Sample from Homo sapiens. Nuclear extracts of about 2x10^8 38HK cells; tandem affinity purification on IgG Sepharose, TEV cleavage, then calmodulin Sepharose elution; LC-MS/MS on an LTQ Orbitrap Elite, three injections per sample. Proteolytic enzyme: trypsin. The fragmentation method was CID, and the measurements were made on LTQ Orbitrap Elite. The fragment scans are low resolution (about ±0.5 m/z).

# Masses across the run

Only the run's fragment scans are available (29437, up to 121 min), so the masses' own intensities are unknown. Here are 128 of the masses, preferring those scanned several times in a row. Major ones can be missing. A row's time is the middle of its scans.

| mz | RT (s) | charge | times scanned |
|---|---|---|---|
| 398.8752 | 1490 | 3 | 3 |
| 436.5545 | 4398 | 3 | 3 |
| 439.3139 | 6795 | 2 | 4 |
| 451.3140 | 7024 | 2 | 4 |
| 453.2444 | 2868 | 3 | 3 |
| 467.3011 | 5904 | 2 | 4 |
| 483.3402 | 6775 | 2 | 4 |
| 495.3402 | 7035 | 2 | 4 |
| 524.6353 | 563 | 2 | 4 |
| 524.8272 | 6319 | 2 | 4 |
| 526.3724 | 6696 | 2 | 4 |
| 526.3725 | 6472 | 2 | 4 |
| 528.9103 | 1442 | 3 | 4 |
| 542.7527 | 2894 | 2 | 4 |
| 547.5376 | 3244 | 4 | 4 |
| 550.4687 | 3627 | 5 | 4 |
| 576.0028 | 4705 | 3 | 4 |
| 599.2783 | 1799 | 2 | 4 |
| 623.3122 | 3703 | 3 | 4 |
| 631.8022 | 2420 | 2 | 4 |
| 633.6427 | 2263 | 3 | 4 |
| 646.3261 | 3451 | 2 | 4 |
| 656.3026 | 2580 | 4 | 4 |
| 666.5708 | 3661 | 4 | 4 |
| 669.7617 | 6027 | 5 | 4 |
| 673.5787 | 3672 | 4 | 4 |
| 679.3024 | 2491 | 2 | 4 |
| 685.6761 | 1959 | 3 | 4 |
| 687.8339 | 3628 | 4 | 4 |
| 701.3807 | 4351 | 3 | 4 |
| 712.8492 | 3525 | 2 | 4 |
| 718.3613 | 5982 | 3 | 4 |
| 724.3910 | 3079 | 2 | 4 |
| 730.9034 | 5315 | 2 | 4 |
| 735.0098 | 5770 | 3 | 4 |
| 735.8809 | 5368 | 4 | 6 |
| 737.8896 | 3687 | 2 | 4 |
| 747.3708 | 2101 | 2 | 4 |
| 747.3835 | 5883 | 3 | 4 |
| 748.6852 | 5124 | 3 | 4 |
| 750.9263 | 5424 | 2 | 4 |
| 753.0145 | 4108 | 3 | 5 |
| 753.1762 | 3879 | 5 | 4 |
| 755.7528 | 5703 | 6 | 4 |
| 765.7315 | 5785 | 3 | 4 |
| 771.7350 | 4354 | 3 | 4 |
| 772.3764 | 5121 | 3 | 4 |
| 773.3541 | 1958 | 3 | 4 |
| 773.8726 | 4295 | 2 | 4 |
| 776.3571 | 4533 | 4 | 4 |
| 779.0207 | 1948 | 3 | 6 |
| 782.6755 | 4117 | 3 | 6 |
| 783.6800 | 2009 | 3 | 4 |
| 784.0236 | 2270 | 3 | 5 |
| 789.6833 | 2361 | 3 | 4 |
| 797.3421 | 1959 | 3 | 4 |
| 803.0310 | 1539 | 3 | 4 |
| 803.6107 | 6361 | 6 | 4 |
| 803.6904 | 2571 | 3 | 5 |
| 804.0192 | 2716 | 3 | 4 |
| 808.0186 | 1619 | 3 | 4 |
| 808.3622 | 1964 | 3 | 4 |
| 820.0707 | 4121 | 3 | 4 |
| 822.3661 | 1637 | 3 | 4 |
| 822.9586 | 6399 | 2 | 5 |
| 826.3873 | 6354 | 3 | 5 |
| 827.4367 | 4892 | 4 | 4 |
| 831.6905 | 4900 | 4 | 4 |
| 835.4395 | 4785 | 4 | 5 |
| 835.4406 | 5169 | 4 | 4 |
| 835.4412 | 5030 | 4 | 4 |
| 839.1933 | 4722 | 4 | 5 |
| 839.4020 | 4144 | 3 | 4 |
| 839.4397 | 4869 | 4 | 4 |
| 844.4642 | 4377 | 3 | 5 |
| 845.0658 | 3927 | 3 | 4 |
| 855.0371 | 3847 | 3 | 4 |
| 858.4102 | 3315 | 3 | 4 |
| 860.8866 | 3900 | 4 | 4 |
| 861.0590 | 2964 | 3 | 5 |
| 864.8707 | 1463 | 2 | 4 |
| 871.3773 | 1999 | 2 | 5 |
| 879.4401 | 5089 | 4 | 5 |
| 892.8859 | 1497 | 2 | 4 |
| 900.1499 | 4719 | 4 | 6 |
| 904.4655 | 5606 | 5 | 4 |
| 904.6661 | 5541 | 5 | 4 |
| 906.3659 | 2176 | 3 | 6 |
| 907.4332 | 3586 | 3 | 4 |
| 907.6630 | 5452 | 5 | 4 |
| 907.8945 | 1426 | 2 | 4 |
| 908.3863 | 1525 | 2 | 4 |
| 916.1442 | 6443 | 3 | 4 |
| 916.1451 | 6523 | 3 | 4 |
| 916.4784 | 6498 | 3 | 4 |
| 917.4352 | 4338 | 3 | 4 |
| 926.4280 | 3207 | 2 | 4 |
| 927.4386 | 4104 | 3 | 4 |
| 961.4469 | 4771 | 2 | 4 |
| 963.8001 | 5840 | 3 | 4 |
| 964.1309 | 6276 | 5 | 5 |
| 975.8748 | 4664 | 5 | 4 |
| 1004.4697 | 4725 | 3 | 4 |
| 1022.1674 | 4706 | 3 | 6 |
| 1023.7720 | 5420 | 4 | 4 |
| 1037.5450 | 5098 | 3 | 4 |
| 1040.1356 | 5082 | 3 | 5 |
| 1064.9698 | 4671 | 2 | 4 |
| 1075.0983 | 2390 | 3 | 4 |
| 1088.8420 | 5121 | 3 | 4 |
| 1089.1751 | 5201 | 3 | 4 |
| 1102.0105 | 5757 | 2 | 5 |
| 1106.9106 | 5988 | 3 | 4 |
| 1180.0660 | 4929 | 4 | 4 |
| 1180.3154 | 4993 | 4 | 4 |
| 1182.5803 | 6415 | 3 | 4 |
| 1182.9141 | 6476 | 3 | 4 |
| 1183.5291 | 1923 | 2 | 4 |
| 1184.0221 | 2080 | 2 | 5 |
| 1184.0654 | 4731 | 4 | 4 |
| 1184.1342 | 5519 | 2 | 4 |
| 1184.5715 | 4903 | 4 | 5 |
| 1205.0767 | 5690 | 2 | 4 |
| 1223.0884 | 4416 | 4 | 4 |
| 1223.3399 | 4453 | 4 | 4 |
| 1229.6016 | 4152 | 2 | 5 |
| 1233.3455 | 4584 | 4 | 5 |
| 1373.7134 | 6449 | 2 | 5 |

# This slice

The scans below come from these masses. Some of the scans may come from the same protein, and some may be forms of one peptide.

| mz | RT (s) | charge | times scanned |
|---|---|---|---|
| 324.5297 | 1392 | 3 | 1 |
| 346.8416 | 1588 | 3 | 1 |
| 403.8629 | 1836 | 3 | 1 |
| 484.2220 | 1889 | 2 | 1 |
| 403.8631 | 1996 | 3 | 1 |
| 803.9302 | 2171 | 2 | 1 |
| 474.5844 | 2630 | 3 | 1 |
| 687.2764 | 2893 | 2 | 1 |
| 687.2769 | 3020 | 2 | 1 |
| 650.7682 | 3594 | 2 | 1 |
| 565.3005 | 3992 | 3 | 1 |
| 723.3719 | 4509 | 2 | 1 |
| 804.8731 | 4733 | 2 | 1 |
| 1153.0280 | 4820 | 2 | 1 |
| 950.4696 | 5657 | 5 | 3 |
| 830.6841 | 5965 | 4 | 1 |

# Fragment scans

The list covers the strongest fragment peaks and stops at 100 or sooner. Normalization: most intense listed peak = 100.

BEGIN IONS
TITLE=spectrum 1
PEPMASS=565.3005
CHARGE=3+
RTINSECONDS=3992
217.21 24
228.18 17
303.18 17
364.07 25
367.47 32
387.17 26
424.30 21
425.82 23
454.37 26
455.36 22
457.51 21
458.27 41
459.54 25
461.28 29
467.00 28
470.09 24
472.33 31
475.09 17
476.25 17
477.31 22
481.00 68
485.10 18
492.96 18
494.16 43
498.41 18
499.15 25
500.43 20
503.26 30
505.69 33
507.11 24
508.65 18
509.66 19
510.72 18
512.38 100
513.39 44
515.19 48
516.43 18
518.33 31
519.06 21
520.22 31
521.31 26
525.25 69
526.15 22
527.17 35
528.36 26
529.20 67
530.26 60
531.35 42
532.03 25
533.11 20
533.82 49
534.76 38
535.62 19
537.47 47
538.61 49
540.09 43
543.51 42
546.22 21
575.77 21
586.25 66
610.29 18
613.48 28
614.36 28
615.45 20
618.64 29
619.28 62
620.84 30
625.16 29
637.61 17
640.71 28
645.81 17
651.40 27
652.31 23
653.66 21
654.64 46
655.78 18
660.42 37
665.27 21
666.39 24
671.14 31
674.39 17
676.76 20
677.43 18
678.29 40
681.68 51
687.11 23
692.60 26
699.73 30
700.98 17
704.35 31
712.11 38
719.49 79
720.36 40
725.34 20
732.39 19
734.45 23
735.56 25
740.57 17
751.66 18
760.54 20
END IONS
Best hit: unassigned

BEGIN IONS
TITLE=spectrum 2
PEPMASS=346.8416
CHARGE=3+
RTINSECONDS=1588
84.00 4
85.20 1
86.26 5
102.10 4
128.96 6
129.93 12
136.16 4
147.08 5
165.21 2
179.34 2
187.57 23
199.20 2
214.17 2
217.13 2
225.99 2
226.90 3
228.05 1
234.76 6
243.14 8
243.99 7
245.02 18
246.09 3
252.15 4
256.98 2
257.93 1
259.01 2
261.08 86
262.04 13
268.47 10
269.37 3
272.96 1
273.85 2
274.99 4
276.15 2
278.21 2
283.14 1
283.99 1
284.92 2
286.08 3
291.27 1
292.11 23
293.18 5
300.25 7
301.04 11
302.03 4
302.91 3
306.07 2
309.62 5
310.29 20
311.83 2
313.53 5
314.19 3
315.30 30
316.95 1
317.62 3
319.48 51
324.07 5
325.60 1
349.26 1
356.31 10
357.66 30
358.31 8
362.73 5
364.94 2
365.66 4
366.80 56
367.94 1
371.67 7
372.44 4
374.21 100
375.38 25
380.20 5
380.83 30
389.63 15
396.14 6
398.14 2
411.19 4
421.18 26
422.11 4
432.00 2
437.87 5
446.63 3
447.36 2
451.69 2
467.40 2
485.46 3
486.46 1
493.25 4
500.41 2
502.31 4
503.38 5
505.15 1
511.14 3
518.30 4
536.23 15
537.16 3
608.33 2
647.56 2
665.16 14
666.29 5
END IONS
Best hit: KYEDEINK
Estimated confidence: confident
Protein: Keratin, type II cytoskeletal 1 (KRT1, P04264) (or a close relative)
Fragment ions:
  147.08 y1
  187.57 y3++
  243.14 y2-H2O or y4-H2O++
  252.15 y4++
  261.08 y2
  268.47 b4++
  292.11 b2
  309.62 y5++
  374.21 y3
  375.38 y3 isotope
  380.83 b6-H2O++
  389.63 b6++
  421.18 b3
  422.11 b3 isotope
  536.23 b4
  537.16 b4 isotope
  665.16 b5
  666.29 b5 isotope

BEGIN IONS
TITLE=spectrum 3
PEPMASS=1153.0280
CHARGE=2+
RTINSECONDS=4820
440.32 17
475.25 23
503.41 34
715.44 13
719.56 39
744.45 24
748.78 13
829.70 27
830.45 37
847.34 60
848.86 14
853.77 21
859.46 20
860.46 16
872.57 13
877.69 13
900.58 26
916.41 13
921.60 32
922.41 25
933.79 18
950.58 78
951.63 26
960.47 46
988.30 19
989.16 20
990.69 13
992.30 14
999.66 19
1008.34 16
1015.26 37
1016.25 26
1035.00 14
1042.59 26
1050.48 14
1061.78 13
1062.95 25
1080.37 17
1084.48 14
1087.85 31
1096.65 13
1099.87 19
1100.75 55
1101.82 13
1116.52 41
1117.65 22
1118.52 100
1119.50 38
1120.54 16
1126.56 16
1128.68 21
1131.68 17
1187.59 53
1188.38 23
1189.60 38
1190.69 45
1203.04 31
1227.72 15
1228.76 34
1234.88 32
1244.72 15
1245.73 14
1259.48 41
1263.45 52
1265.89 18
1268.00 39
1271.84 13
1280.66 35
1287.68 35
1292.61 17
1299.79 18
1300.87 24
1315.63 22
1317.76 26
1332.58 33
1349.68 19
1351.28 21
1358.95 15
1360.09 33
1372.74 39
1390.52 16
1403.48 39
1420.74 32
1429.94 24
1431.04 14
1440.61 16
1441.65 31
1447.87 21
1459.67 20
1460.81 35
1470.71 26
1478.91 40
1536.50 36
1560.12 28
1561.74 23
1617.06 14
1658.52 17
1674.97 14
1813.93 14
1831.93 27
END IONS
Best hit: DQEEELDEQAGTIQMLEQAK
Estimated confidence: confident
Protein: Unconventional myosin-XVIIIa (MYO18A, Q92614)
Fragment ions:
  475.25 y4
  719.56 y6
  744.45 b6
  847.34 y7
  859.46 b7
  960.47 y8
  988.30 b8
  1061.78 y9
  1116.52 b9
  1117.65 b9 isotope
  1118.52 y10
  1119.50 y10 isotope
  1187.59 b10
  1189.60 y11
  1317.76 y12
  1440.61 b13-H2O
  1561.74 y14
  1674.97 y15

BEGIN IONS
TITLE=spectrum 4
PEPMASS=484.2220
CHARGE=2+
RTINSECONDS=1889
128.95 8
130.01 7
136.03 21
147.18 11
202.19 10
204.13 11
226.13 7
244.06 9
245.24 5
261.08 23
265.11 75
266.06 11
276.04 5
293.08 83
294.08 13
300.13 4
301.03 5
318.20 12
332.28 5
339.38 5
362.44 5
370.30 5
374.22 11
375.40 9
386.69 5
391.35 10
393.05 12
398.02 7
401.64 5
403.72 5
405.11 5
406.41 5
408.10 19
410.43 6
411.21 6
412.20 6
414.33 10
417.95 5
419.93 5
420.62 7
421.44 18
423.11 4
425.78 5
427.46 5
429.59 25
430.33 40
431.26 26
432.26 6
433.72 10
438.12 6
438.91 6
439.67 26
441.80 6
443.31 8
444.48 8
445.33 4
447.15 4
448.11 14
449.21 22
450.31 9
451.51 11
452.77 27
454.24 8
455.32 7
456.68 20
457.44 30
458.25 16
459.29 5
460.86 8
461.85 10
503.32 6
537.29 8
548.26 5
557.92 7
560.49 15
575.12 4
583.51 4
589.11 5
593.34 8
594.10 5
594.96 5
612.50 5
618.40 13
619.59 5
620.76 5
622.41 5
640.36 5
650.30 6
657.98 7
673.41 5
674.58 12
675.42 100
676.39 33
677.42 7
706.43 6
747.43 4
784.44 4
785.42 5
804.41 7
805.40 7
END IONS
Best hit: YEDE[Carbamidomethyl]INK
Estimated confidence: doubtful
Other contenders: YED[Carbamidomethyl]EINK (doubtful); YEDEINK[Carbamidomethyl] (doubtful)
Protein: Keratin, type II cytoskeletal 1 (KRT1, P04264) (or a close relative), if the peptide is right
Fragment ions for the first candidate:
  147.18 y1
  261.08 y2
  265.11 a2
  293.08 b2
  374.22 y3
  408.10 b3
  675.42 y5
  676.39 y5 isotope

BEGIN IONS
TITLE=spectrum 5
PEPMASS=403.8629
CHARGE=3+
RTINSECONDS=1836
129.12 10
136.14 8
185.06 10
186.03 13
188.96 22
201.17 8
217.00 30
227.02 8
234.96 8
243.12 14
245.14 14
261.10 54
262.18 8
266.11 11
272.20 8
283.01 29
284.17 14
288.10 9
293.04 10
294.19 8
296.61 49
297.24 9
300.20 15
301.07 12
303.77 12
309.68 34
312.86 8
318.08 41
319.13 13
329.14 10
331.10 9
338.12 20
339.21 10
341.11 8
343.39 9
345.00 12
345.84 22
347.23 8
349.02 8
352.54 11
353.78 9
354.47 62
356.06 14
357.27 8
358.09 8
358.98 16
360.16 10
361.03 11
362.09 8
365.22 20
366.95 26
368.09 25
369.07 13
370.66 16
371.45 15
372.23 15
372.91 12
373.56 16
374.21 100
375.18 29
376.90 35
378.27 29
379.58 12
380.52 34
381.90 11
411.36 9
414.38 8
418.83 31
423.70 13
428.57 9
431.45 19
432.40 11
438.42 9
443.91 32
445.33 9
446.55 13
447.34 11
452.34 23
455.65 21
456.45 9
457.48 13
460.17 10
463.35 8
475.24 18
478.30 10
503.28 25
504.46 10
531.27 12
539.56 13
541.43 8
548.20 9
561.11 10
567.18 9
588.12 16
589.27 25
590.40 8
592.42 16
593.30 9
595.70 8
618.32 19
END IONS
Compared with scan 2, this peptide measures about 171.06 Da heavier. Recurring here: that scan's y2, y3 and y5++. Moved by the same mass, divided by the ion's charge: scan 2's b4++ to 354.47 (b5++ here).
Best hit: NK[Carbamidomethyl]YEDEINK
Estimated confidence: tentative
Other contenders: [Carbamidomethyl]-NKYEDEINK (tentative)
Protein: Keratin, type II cytoskeletal 1 (KRT1, P04264) (or a close relative)
Fragment ions for the first candidate:
  136.14 imm. Y
  261.10 y2
  272.20 a2
  296.61 b4++
  300.20 b2
  309.68 y5++
  354.47 b5++
  374.21 y3
  375.18 y3 isotope
  418.83 b6++
  503.28 y4
  504.46 y4 isotope
  618.32 y5

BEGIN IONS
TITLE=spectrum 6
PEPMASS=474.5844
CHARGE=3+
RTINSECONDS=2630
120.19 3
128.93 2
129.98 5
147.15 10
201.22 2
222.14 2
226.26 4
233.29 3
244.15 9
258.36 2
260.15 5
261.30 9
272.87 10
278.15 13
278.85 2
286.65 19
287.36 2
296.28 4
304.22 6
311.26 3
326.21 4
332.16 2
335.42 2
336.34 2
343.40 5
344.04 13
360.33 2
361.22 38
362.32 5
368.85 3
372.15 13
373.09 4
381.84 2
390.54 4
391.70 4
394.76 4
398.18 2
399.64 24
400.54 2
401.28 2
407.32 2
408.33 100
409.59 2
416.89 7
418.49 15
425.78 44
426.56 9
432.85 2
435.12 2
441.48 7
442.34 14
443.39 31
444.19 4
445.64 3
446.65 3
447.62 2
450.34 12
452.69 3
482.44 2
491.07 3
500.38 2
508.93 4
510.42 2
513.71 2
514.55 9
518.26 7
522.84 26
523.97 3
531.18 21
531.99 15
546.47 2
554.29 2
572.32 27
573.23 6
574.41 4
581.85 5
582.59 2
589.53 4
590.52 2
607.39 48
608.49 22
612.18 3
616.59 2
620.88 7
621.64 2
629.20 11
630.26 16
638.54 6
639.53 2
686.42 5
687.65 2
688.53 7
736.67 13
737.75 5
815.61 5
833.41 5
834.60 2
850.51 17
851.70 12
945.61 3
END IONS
Best hit: RTNAENEFVTIK
Estimated confidence: confident
Protein: Keratin, type II cytoskeletal 1 (KRT1, P04264) (or a close relative)
Fragment ions:
  120.19 imm. F
  147.15 y1
  260.15 y2
  286.65 b5++
  344.04 b6++
  361.22 y3
  362.32 y3 isotope
  368.85 y6++
  372.15 b3
  373.09 b3 isotope
  408.33 b7++
  425.78 y7++
  442.34 y4-H2O
  443.39 b4
  444.19 b4 isotope
  531.18 b9++
  572.32 b5
  573.23 b5 isotope
  581.85 b10++
  607.39 y5
  608.49 y5 isotope
  638.54 b11++
  686.42 b6
  850.51 y7

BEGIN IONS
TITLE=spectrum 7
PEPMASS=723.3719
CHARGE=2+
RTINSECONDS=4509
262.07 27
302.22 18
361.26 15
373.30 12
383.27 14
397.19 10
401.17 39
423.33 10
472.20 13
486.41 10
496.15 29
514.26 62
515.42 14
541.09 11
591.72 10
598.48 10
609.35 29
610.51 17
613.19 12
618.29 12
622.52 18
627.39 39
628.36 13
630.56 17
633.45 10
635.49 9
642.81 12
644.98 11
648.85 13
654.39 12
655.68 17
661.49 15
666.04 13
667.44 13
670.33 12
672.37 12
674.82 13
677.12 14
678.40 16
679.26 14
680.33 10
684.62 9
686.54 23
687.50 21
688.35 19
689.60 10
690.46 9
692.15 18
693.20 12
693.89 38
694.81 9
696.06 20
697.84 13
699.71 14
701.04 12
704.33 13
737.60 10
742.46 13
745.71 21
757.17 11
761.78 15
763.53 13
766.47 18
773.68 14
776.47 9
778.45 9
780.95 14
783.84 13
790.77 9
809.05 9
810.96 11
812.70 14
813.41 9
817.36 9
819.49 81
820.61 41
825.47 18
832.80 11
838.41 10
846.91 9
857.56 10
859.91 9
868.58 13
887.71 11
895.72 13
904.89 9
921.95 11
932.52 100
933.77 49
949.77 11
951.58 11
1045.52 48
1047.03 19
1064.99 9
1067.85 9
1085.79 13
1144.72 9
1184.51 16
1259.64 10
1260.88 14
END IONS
Best hit: SVDVILDDDLVDK
Estimated confidence: confident
Protein: DNA replication licensing factor MCM3 (MCM3, P25205)
Fragment ions:
  262.07 y2
  302.22 b3
  361.26 y3
  373.30 a4
  383.27 b4-H2O
  401.17 b4
  514.26 b5
  515.42 b5 isotope
  609.35 b6-H2O
  627.39 b6
  628.36 b6 isotope
  704.33 y6
  742.46 b7
  819.49 y7
  820.61 y7 isotope
  857.56 b8
  932.52 y8
  1045.52 y9
  1144.72 y10
  1184.51 b11
  1259.64 y11

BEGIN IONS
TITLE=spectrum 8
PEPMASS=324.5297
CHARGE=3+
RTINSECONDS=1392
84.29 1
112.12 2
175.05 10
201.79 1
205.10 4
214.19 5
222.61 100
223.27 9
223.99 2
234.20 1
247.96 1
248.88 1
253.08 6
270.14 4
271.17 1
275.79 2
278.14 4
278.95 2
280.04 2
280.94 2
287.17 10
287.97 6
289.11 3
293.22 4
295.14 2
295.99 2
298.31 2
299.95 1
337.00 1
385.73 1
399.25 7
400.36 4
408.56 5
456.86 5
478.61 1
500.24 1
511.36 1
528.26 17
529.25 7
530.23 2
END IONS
Best hit: RLEELRR
Estimated confidence: confident
Protein: Caldesmon (CALD1, Q05682)
Fragment ions:
  175.05 y1
  222.61 y3++
  253.08 b2-NH3
  270.14 b2
  287.17 y4++
  528.26 b4
  529.25 b4 isotope

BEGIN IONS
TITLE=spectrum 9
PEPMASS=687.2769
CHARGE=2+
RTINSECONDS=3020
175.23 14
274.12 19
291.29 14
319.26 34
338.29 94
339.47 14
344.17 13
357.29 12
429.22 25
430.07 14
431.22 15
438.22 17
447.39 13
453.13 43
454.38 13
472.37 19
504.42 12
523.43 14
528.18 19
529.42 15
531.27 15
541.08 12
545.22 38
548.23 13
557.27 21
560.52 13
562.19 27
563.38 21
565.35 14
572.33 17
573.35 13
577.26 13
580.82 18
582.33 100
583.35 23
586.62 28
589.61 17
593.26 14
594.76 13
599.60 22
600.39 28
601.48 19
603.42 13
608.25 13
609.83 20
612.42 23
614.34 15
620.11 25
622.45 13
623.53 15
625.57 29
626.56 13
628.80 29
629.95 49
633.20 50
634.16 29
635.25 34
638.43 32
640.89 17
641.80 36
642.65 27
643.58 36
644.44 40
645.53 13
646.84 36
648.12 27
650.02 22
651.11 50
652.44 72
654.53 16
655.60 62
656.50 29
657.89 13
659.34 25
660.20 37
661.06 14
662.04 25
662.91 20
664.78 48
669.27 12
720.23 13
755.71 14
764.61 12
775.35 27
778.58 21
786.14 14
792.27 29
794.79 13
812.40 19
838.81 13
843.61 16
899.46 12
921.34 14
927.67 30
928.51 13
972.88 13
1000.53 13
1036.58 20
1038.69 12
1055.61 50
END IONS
Best hit: [Carbamidomethyl]-NM[Oxidation]QDMVEDYR
Estimated confidence: leaning
Protein: Keratin, type II cytoskeletal 1 (KRT1, P04264) (or a close relative), if the peptide is right
Fragment ions:
  175.23 y1
  291.29 a2
  319.26 b2
  338.29 y2
  429.22 b3-H2O
  447.39 b3
  453.13 y3
  545.22 b4-NH3
  562.19 b4
  582.33 y4
  583.35 y4 isotope
  775.35 b6-NH3
  792.27 b6
  812.40 y6
  921.34 b7
  927.67 y7
  928.51 y7 isotope
  1036.58 b8
  1055.61 y8

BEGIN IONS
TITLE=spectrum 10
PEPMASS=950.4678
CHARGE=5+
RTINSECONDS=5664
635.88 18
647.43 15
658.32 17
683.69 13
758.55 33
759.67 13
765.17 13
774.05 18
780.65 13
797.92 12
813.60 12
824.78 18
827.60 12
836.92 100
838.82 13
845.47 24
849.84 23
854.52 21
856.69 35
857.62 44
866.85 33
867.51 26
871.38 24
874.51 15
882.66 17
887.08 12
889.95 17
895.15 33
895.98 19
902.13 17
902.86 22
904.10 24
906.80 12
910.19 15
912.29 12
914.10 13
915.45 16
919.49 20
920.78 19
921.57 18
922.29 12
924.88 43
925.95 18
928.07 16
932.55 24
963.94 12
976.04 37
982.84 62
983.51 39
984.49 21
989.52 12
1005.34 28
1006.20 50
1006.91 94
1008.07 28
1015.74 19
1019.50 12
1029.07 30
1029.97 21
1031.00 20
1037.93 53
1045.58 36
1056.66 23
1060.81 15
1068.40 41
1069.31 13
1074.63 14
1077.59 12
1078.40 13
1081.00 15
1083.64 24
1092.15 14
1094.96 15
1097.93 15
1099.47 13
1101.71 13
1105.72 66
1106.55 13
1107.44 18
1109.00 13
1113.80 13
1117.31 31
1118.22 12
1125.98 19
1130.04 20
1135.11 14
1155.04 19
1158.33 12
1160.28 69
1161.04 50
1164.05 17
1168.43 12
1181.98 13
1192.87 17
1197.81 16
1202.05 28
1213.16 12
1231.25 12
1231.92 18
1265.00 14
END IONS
Best hit: no reliable match

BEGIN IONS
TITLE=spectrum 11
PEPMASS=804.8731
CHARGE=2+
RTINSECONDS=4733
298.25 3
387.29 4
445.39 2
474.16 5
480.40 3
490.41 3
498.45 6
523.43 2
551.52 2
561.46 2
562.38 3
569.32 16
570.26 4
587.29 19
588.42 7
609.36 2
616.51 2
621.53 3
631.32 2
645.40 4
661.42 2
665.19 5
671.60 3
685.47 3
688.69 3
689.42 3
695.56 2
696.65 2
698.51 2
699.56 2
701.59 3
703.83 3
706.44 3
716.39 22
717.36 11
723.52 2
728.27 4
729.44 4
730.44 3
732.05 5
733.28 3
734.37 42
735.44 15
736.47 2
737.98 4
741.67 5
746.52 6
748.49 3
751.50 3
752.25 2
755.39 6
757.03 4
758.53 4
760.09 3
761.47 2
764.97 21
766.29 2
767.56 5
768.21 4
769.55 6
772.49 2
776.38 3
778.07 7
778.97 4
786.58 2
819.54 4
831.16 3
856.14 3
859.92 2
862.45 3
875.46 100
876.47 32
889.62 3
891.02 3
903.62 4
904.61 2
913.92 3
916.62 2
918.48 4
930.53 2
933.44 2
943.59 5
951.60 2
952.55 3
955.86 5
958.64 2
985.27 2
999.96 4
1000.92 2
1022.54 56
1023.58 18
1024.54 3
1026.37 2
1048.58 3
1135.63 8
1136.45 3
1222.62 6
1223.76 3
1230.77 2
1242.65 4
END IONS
Best hit: DSLASLFPSEEEER
Estimated confidence: confident
Protein: Kinesin light chain 3 (KLC3, Q6P597)
Fragment ions:
  298.25 b3-H2O
  387.29 b4
  474.16 b5
  562.38 y4
  569.32 b6-H2O
  570.26 b6-H2O isotope
  587.29 b6
  588.42 b6 isotope
  716.39 b7-H2O
  717.36 b7-H2O isotope
  734.37 b7
  735.44 b7 isotope
  875.46 y7
  876.47 y7 isotope
  918.48 b9
  1022.54 y8
  1023.58 y8 isotope
  1135.63 y9
  1136.45 y9 isotope
  1222.62 y10
  1223.76 y10 isotope

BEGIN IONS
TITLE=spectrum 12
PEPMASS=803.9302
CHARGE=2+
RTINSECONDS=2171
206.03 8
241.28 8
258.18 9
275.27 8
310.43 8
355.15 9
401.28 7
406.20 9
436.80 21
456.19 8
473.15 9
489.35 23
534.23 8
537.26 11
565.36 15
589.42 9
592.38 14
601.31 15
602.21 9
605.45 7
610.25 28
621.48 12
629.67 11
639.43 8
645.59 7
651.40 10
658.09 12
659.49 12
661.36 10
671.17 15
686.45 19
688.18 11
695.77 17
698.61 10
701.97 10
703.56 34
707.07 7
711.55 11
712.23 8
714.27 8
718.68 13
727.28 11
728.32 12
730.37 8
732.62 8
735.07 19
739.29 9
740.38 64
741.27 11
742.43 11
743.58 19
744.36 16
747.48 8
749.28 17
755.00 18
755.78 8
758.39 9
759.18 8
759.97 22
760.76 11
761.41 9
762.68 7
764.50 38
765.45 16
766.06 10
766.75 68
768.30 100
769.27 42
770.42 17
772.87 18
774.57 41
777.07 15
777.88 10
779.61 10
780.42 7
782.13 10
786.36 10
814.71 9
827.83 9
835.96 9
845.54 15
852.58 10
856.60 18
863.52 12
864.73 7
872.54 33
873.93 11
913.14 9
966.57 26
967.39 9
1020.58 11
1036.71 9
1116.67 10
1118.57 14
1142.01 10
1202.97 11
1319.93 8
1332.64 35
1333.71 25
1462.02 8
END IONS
Best hit: RTNAE[Carbamidomethyl]NEFVTIKK
Estimated confidence: doubtful
Other contenders: [Carbamidomethyl]-RTNAENEFVTIKK (doubtful); RTNAENE[Carbamidomethyl]FVTIKK (doubtful)
Protein: Keratin, type II cytoskeletal 1 (KRT1, P04264) (or a close relative), if the peptide is right
Fragment ions for the first candidate:
  241.28 b2-NH3
  258.18 b2
  275.27 y2
  355.15 b3-NH3
  489.35 y4
  601.31 a5
  872.54 b7
  1118.57 b9
  1332.64 b11
  1333.71 b11 isotope

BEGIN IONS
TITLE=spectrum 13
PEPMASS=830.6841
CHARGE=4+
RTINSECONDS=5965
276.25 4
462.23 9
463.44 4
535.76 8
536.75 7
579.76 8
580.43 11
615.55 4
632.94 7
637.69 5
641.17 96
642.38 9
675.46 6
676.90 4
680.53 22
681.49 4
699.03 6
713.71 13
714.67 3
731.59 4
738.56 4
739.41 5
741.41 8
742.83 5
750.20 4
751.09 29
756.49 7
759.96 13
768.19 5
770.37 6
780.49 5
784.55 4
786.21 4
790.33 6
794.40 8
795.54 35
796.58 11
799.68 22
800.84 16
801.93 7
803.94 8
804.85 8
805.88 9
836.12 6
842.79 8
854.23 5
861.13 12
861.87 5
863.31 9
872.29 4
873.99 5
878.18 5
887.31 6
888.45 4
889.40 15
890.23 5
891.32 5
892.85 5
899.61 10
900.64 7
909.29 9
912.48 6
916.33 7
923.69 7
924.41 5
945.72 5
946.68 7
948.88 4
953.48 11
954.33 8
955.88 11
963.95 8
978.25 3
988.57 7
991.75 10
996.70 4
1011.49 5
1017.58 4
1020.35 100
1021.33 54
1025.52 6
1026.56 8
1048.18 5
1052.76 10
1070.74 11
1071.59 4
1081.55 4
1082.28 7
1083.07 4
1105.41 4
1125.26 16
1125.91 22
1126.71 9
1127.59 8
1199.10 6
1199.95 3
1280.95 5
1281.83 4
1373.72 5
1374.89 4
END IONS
Best hit: WELLQQM[Oxidation]NVGTRPIN[Deamidated]LEPIFQGYIDSLK
Estimated confidence: tentative
Other contenders: WELLQQ[Deamidated]M[Oxidation]NVGTRPINLEPIFQGYIDSLK (doubtful); WELLQ[Deamidated]QM[Oxidation]NVGTRPINLEPIFQGYIDSLK (doubtful); WELLQQM[Oxidation]NVGTRPINLEPIFQGYIDSLK isolated at M+1 (doubtful)
Protein: Keratin, type II cytoskeletal 2 epidermal (KRT2, P35908) (or a close relative), if the peptide is right
Fragment ions for the first candidate:
  462.23 y4
  641.17 y11++
  738.56 y6
  780.49 b6-H2O
  795.54 y7
  796.58 y7 isotope
  899.61 b15++
  923.69 y8
  955.88 b16++
  1020.35 b17++
  1052.76 y9-H2O or y18++
  1070.74 y9
  1071.59 y9 isotope
  1125.91 b19++

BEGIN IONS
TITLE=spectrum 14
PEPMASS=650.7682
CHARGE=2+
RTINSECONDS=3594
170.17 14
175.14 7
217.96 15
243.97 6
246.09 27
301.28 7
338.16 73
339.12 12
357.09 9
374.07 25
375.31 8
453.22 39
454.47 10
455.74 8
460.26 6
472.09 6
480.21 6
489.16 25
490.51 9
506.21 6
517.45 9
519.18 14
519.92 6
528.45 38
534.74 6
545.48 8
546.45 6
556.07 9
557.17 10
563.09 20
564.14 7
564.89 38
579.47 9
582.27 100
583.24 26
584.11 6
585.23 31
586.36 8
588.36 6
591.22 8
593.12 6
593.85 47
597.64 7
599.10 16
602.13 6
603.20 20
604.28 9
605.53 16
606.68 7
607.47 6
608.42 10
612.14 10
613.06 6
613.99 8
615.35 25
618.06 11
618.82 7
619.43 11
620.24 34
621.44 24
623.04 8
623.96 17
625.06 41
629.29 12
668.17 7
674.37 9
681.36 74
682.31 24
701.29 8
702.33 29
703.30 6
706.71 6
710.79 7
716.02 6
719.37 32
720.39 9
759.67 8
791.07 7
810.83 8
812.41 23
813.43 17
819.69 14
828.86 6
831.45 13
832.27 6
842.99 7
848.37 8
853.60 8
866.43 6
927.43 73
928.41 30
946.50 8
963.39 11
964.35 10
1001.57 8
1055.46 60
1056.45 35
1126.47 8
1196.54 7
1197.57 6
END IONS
Best hit: NMQDMVEDYR
Estimated confidence: confident
Protein: Keratin, type II cytoskeletal 1 (KRT1, P04264) (or a close relative)
Fragment ions:
  175.14 y1
  246.09 b2
  338.16 y2
  357.09 b3-NH3
  374.07 b3
  453.22 y3
  472.09 b4-NH3
  489.16 b4
  528.45 y8++
  582.27 y4
  583.24 y4 isotope
  593.85 y9++
  602.13 b5-H2O
  603.20 b5-NH3
  604.28 b5-NH3 isotope
  620.24 b5
  681.36 y5
  682.31 y5 isotope
  701.29 b6-H2O
  702.33 b6-NH3
  703.30 b6-NH3 isotope
  719.37 b6
  720.39 b6 isotope
  812.41 y6
  848.37 b7
  927.43 y7
  928.41 y7 isotope
  963.39 b8
  1055.46 y8
  1056.45 y8 isotope
  1126.47 b9

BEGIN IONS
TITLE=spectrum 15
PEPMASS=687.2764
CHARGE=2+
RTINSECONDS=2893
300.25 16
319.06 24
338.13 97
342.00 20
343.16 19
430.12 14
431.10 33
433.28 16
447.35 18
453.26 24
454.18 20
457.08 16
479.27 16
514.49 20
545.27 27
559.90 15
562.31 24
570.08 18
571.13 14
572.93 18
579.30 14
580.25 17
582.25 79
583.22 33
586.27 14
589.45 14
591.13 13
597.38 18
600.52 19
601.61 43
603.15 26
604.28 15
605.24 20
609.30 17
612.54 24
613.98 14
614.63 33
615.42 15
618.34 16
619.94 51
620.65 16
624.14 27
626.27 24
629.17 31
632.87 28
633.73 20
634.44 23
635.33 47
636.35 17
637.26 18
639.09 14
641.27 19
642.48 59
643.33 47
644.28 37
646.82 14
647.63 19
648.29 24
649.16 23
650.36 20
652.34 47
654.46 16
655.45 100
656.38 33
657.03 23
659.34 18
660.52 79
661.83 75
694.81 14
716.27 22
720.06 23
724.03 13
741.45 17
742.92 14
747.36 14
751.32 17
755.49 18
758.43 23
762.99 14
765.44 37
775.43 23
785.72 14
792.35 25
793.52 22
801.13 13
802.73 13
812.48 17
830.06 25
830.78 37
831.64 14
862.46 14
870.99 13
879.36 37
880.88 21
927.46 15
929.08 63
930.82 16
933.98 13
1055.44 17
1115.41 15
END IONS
Best hit: [Carbamidomethyl]-NM[Oxidation]QDMVEDYR
Estimated confidence: doubtful
Protein: Keratin, type II cytoskeletal 1 (KRT1, P04264) (or a close relative), if the peptide is right
Fragment ions:
  319.06 b2
  338.13 y2
  430.12 b3-NH3
  447.35 b3
  453.26 y3
  545.27 b4-NH3
  562.31 b4
  582.25 y4
  583.22 y4 isotope
  601.61 y9++
  792.35 b6
  812.48 y6
  927.46 y7
  1055.44 y8

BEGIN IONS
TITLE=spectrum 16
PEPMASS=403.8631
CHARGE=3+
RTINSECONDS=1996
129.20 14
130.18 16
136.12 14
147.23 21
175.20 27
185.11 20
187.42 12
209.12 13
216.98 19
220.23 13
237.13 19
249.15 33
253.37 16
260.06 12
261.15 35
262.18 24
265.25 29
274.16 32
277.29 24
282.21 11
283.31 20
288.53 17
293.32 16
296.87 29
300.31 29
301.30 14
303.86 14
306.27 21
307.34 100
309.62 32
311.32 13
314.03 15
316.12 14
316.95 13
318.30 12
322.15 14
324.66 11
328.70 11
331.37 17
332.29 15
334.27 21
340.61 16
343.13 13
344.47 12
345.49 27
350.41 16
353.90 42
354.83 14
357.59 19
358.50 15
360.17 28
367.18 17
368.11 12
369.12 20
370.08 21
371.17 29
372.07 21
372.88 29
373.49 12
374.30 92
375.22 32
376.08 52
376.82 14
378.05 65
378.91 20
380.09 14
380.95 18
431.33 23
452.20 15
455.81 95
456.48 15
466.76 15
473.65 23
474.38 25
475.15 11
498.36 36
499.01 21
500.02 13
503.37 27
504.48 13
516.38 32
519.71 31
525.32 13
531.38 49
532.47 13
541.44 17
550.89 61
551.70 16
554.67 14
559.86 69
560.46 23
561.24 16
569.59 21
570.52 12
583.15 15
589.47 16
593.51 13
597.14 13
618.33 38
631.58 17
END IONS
Compared with scan 2, this peptide measures about 171.06 Da heavier. Shared peaks include scan 2's y1, y2, y3 and y5++.
Best hit: [Carbamidomethyl]-NKYEDEINK
Estimated confidence: fairly confident
Protein: Keratin, type II cytoskeletal 1 (KRT1, P04264) (or a close relative)
Fragment ions:
  136.12 imm. Y
  147.23 y1
  261.15 y2
  296.87 b4++
  309.62 y5++
  374.30 y3
  375.22 y3 isotope
  455.81 y7++
  503.37 y4
  519.71 y8++
  618.33 y5

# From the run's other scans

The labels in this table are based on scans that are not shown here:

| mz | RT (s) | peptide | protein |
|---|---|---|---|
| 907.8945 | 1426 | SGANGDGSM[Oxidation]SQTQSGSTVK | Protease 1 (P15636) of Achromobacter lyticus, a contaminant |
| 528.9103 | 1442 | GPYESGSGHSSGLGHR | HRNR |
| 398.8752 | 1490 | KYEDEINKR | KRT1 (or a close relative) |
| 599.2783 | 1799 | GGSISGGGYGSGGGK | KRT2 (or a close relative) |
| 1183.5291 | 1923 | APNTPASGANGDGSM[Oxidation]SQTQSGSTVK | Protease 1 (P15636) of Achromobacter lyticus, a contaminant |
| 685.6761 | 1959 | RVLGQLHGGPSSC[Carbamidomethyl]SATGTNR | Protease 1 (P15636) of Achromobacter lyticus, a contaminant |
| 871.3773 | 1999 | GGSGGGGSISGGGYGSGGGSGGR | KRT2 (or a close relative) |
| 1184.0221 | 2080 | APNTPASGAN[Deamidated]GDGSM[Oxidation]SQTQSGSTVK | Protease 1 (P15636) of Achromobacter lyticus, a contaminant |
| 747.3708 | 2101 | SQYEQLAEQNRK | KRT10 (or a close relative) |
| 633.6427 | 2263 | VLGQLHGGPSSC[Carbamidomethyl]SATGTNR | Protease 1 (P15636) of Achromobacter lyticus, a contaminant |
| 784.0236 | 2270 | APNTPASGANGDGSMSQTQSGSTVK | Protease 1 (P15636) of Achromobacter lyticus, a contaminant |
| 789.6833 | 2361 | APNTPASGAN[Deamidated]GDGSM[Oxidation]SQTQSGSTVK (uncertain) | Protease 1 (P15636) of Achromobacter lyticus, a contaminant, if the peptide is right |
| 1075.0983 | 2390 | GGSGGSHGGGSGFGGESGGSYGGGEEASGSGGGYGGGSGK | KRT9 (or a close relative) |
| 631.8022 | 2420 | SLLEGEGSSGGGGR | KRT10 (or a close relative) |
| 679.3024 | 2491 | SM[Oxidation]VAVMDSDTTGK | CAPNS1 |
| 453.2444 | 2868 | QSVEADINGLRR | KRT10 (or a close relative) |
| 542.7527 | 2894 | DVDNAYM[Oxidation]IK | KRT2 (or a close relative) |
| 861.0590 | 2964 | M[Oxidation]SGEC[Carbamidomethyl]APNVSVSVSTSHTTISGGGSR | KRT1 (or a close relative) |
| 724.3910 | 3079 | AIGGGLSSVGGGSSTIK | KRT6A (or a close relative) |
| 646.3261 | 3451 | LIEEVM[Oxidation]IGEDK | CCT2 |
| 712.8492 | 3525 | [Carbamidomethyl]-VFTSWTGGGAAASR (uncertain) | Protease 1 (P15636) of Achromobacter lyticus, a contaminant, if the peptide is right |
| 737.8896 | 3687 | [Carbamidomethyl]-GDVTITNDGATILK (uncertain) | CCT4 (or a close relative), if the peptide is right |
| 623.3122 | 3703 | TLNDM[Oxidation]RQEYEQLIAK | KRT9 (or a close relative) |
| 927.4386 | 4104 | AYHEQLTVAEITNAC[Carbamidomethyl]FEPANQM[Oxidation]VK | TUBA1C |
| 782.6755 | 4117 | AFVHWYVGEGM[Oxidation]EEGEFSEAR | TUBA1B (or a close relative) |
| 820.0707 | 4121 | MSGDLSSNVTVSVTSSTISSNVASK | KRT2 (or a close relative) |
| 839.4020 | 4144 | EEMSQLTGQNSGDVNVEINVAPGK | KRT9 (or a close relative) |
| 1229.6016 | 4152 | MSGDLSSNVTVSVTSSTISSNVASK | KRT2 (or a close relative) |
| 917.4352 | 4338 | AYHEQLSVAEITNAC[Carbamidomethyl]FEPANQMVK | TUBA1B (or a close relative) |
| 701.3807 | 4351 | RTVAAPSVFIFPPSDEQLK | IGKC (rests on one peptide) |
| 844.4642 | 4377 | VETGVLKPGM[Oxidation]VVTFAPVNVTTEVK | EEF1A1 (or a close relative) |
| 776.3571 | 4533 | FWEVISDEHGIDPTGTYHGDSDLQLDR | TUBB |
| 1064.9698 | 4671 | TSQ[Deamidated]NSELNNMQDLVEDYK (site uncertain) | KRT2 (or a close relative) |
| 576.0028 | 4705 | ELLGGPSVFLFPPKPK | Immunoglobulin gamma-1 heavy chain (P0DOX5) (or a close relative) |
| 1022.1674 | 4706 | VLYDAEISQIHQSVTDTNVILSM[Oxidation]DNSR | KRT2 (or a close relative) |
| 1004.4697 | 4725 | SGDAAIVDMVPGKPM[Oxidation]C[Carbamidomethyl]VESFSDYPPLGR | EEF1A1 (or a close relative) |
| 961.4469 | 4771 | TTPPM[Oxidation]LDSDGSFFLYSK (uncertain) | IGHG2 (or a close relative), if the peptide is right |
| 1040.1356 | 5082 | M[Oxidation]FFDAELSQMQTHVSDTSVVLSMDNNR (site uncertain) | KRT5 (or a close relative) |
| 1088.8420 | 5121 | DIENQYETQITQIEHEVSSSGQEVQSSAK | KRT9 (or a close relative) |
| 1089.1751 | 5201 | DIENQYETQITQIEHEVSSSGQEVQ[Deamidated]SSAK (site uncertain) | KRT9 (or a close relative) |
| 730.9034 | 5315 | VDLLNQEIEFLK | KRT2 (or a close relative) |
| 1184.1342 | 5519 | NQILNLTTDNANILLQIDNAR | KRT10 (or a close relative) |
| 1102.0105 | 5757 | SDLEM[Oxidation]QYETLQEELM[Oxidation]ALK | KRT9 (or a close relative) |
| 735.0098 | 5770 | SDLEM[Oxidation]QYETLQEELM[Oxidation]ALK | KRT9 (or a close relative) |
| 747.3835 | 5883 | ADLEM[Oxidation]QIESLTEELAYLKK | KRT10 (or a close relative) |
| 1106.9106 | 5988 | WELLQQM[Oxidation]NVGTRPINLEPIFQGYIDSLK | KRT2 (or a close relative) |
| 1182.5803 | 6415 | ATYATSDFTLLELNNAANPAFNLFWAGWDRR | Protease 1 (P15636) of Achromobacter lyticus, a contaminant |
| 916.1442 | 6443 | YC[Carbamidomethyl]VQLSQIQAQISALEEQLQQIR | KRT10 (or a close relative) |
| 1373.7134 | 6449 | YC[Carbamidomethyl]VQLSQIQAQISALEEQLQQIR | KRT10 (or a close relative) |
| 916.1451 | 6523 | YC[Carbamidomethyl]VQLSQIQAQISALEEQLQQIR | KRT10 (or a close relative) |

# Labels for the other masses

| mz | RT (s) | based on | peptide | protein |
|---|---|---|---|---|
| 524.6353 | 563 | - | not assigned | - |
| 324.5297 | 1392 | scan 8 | RLEELRR | CALD1 |
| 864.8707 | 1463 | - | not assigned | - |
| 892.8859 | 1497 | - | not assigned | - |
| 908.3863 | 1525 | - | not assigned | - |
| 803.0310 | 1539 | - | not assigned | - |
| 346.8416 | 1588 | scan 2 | KYEDEINK | KRT1 (or a close relative) |
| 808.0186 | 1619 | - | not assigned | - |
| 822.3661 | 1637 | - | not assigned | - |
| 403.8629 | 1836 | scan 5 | NK[Carbamidomethyl]YEDEINK (site uncertain) | KRT1 (or a close relative) |
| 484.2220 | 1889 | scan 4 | YEDE[Carbamidomethyl]INK (only a guess) | KRT1 (or a close relative), if the peptide is right |
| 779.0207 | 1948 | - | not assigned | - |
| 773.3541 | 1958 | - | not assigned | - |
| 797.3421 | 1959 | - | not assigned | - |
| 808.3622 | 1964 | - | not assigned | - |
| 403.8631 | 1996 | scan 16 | [Carbamidomethyl]-NKYEDEINK | KRT1 (or a close relative) |
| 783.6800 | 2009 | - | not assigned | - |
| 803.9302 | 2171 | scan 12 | RTNAE[Carbamidomethyl]NEFVTIKK (only a guess) | KRT1 (or a close relative), if the peptide is right |
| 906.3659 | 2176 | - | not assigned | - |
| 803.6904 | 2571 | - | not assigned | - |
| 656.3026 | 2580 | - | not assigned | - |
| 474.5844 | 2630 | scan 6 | RTNAENEFVTIK | KRT1 (or a close relative) |
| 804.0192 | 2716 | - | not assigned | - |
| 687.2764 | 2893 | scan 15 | [Carbamidomethyl]-NM[Oxidation]QDMVEDYR (only a guess) | KRT1 (or a close relative), if the peptide is right |
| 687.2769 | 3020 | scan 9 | [Carbamidomethyl]-NM[Oxidation]QDMVEDYR (uncertain) | KRT1 (or a close relative), if the peptide is right |
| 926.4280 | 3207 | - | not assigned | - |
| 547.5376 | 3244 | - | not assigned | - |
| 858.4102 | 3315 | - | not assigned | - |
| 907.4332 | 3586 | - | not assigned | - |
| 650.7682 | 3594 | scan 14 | NMQDMVEDYR | KRT1 (or a close relative) |
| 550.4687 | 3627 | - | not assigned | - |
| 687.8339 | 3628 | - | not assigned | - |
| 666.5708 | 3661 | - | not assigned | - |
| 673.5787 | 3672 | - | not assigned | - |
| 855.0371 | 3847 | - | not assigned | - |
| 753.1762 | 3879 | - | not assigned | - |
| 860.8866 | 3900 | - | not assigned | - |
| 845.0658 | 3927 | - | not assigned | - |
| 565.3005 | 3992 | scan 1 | not assigned | - |
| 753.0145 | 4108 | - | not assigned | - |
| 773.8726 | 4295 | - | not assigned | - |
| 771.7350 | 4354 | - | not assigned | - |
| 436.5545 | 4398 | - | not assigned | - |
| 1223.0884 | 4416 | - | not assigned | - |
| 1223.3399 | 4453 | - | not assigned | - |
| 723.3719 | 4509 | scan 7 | SVDVILDDDLVDK | MCM3 |
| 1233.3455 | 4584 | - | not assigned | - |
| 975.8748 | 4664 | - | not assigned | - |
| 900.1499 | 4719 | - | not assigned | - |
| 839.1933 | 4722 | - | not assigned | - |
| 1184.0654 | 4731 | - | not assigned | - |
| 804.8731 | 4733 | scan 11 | DSLASLFPSEEEER | KLC3 |
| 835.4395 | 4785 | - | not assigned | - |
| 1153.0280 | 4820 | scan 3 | DQEEELDEQAGTIQMLEQAK | MYO18A |
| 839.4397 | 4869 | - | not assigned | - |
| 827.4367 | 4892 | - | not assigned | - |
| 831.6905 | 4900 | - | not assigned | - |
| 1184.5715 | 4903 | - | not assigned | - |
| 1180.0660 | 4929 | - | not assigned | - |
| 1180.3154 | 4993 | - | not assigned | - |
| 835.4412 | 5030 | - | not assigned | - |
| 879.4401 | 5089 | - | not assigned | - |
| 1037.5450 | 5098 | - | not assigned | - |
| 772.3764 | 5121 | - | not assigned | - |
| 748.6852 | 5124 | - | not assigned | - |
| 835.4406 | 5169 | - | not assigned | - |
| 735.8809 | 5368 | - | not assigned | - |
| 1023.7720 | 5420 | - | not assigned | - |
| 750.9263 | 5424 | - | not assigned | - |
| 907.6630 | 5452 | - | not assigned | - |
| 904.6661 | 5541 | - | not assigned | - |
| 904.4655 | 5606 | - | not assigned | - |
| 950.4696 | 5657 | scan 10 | not assigned | - |
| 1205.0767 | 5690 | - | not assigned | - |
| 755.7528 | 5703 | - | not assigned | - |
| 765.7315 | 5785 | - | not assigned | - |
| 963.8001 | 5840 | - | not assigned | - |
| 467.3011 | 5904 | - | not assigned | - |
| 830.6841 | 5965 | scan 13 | WELLQQM[Oxidation]NVGTRPIN[Deamidated]LEPIFQGYIDSLK (only a guess) | KRT2 (or a close relative), if the peptide is right |
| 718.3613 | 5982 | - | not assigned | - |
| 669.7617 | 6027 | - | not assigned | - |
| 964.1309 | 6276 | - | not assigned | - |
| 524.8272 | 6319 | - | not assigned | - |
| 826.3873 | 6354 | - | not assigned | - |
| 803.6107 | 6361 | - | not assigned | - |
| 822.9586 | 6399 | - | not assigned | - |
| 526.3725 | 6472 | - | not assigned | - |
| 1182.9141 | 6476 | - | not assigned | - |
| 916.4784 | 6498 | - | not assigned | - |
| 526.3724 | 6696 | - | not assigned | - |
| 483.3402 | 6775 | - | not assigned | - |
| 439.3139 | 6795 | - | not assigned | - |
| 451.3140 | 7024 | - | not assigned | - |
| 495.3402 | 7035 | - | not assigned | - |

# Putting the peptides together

- Scans 2, 5, 6, 14 and 16: 4 peptides of Keratin, type II cytoskeletal 1 (KRT1, P04264). These scans cover residues 258-288 of its 644 residues. 2 of the peptides could also come from a close relative. Scans 4, 9, 12 and 15 may belong here too.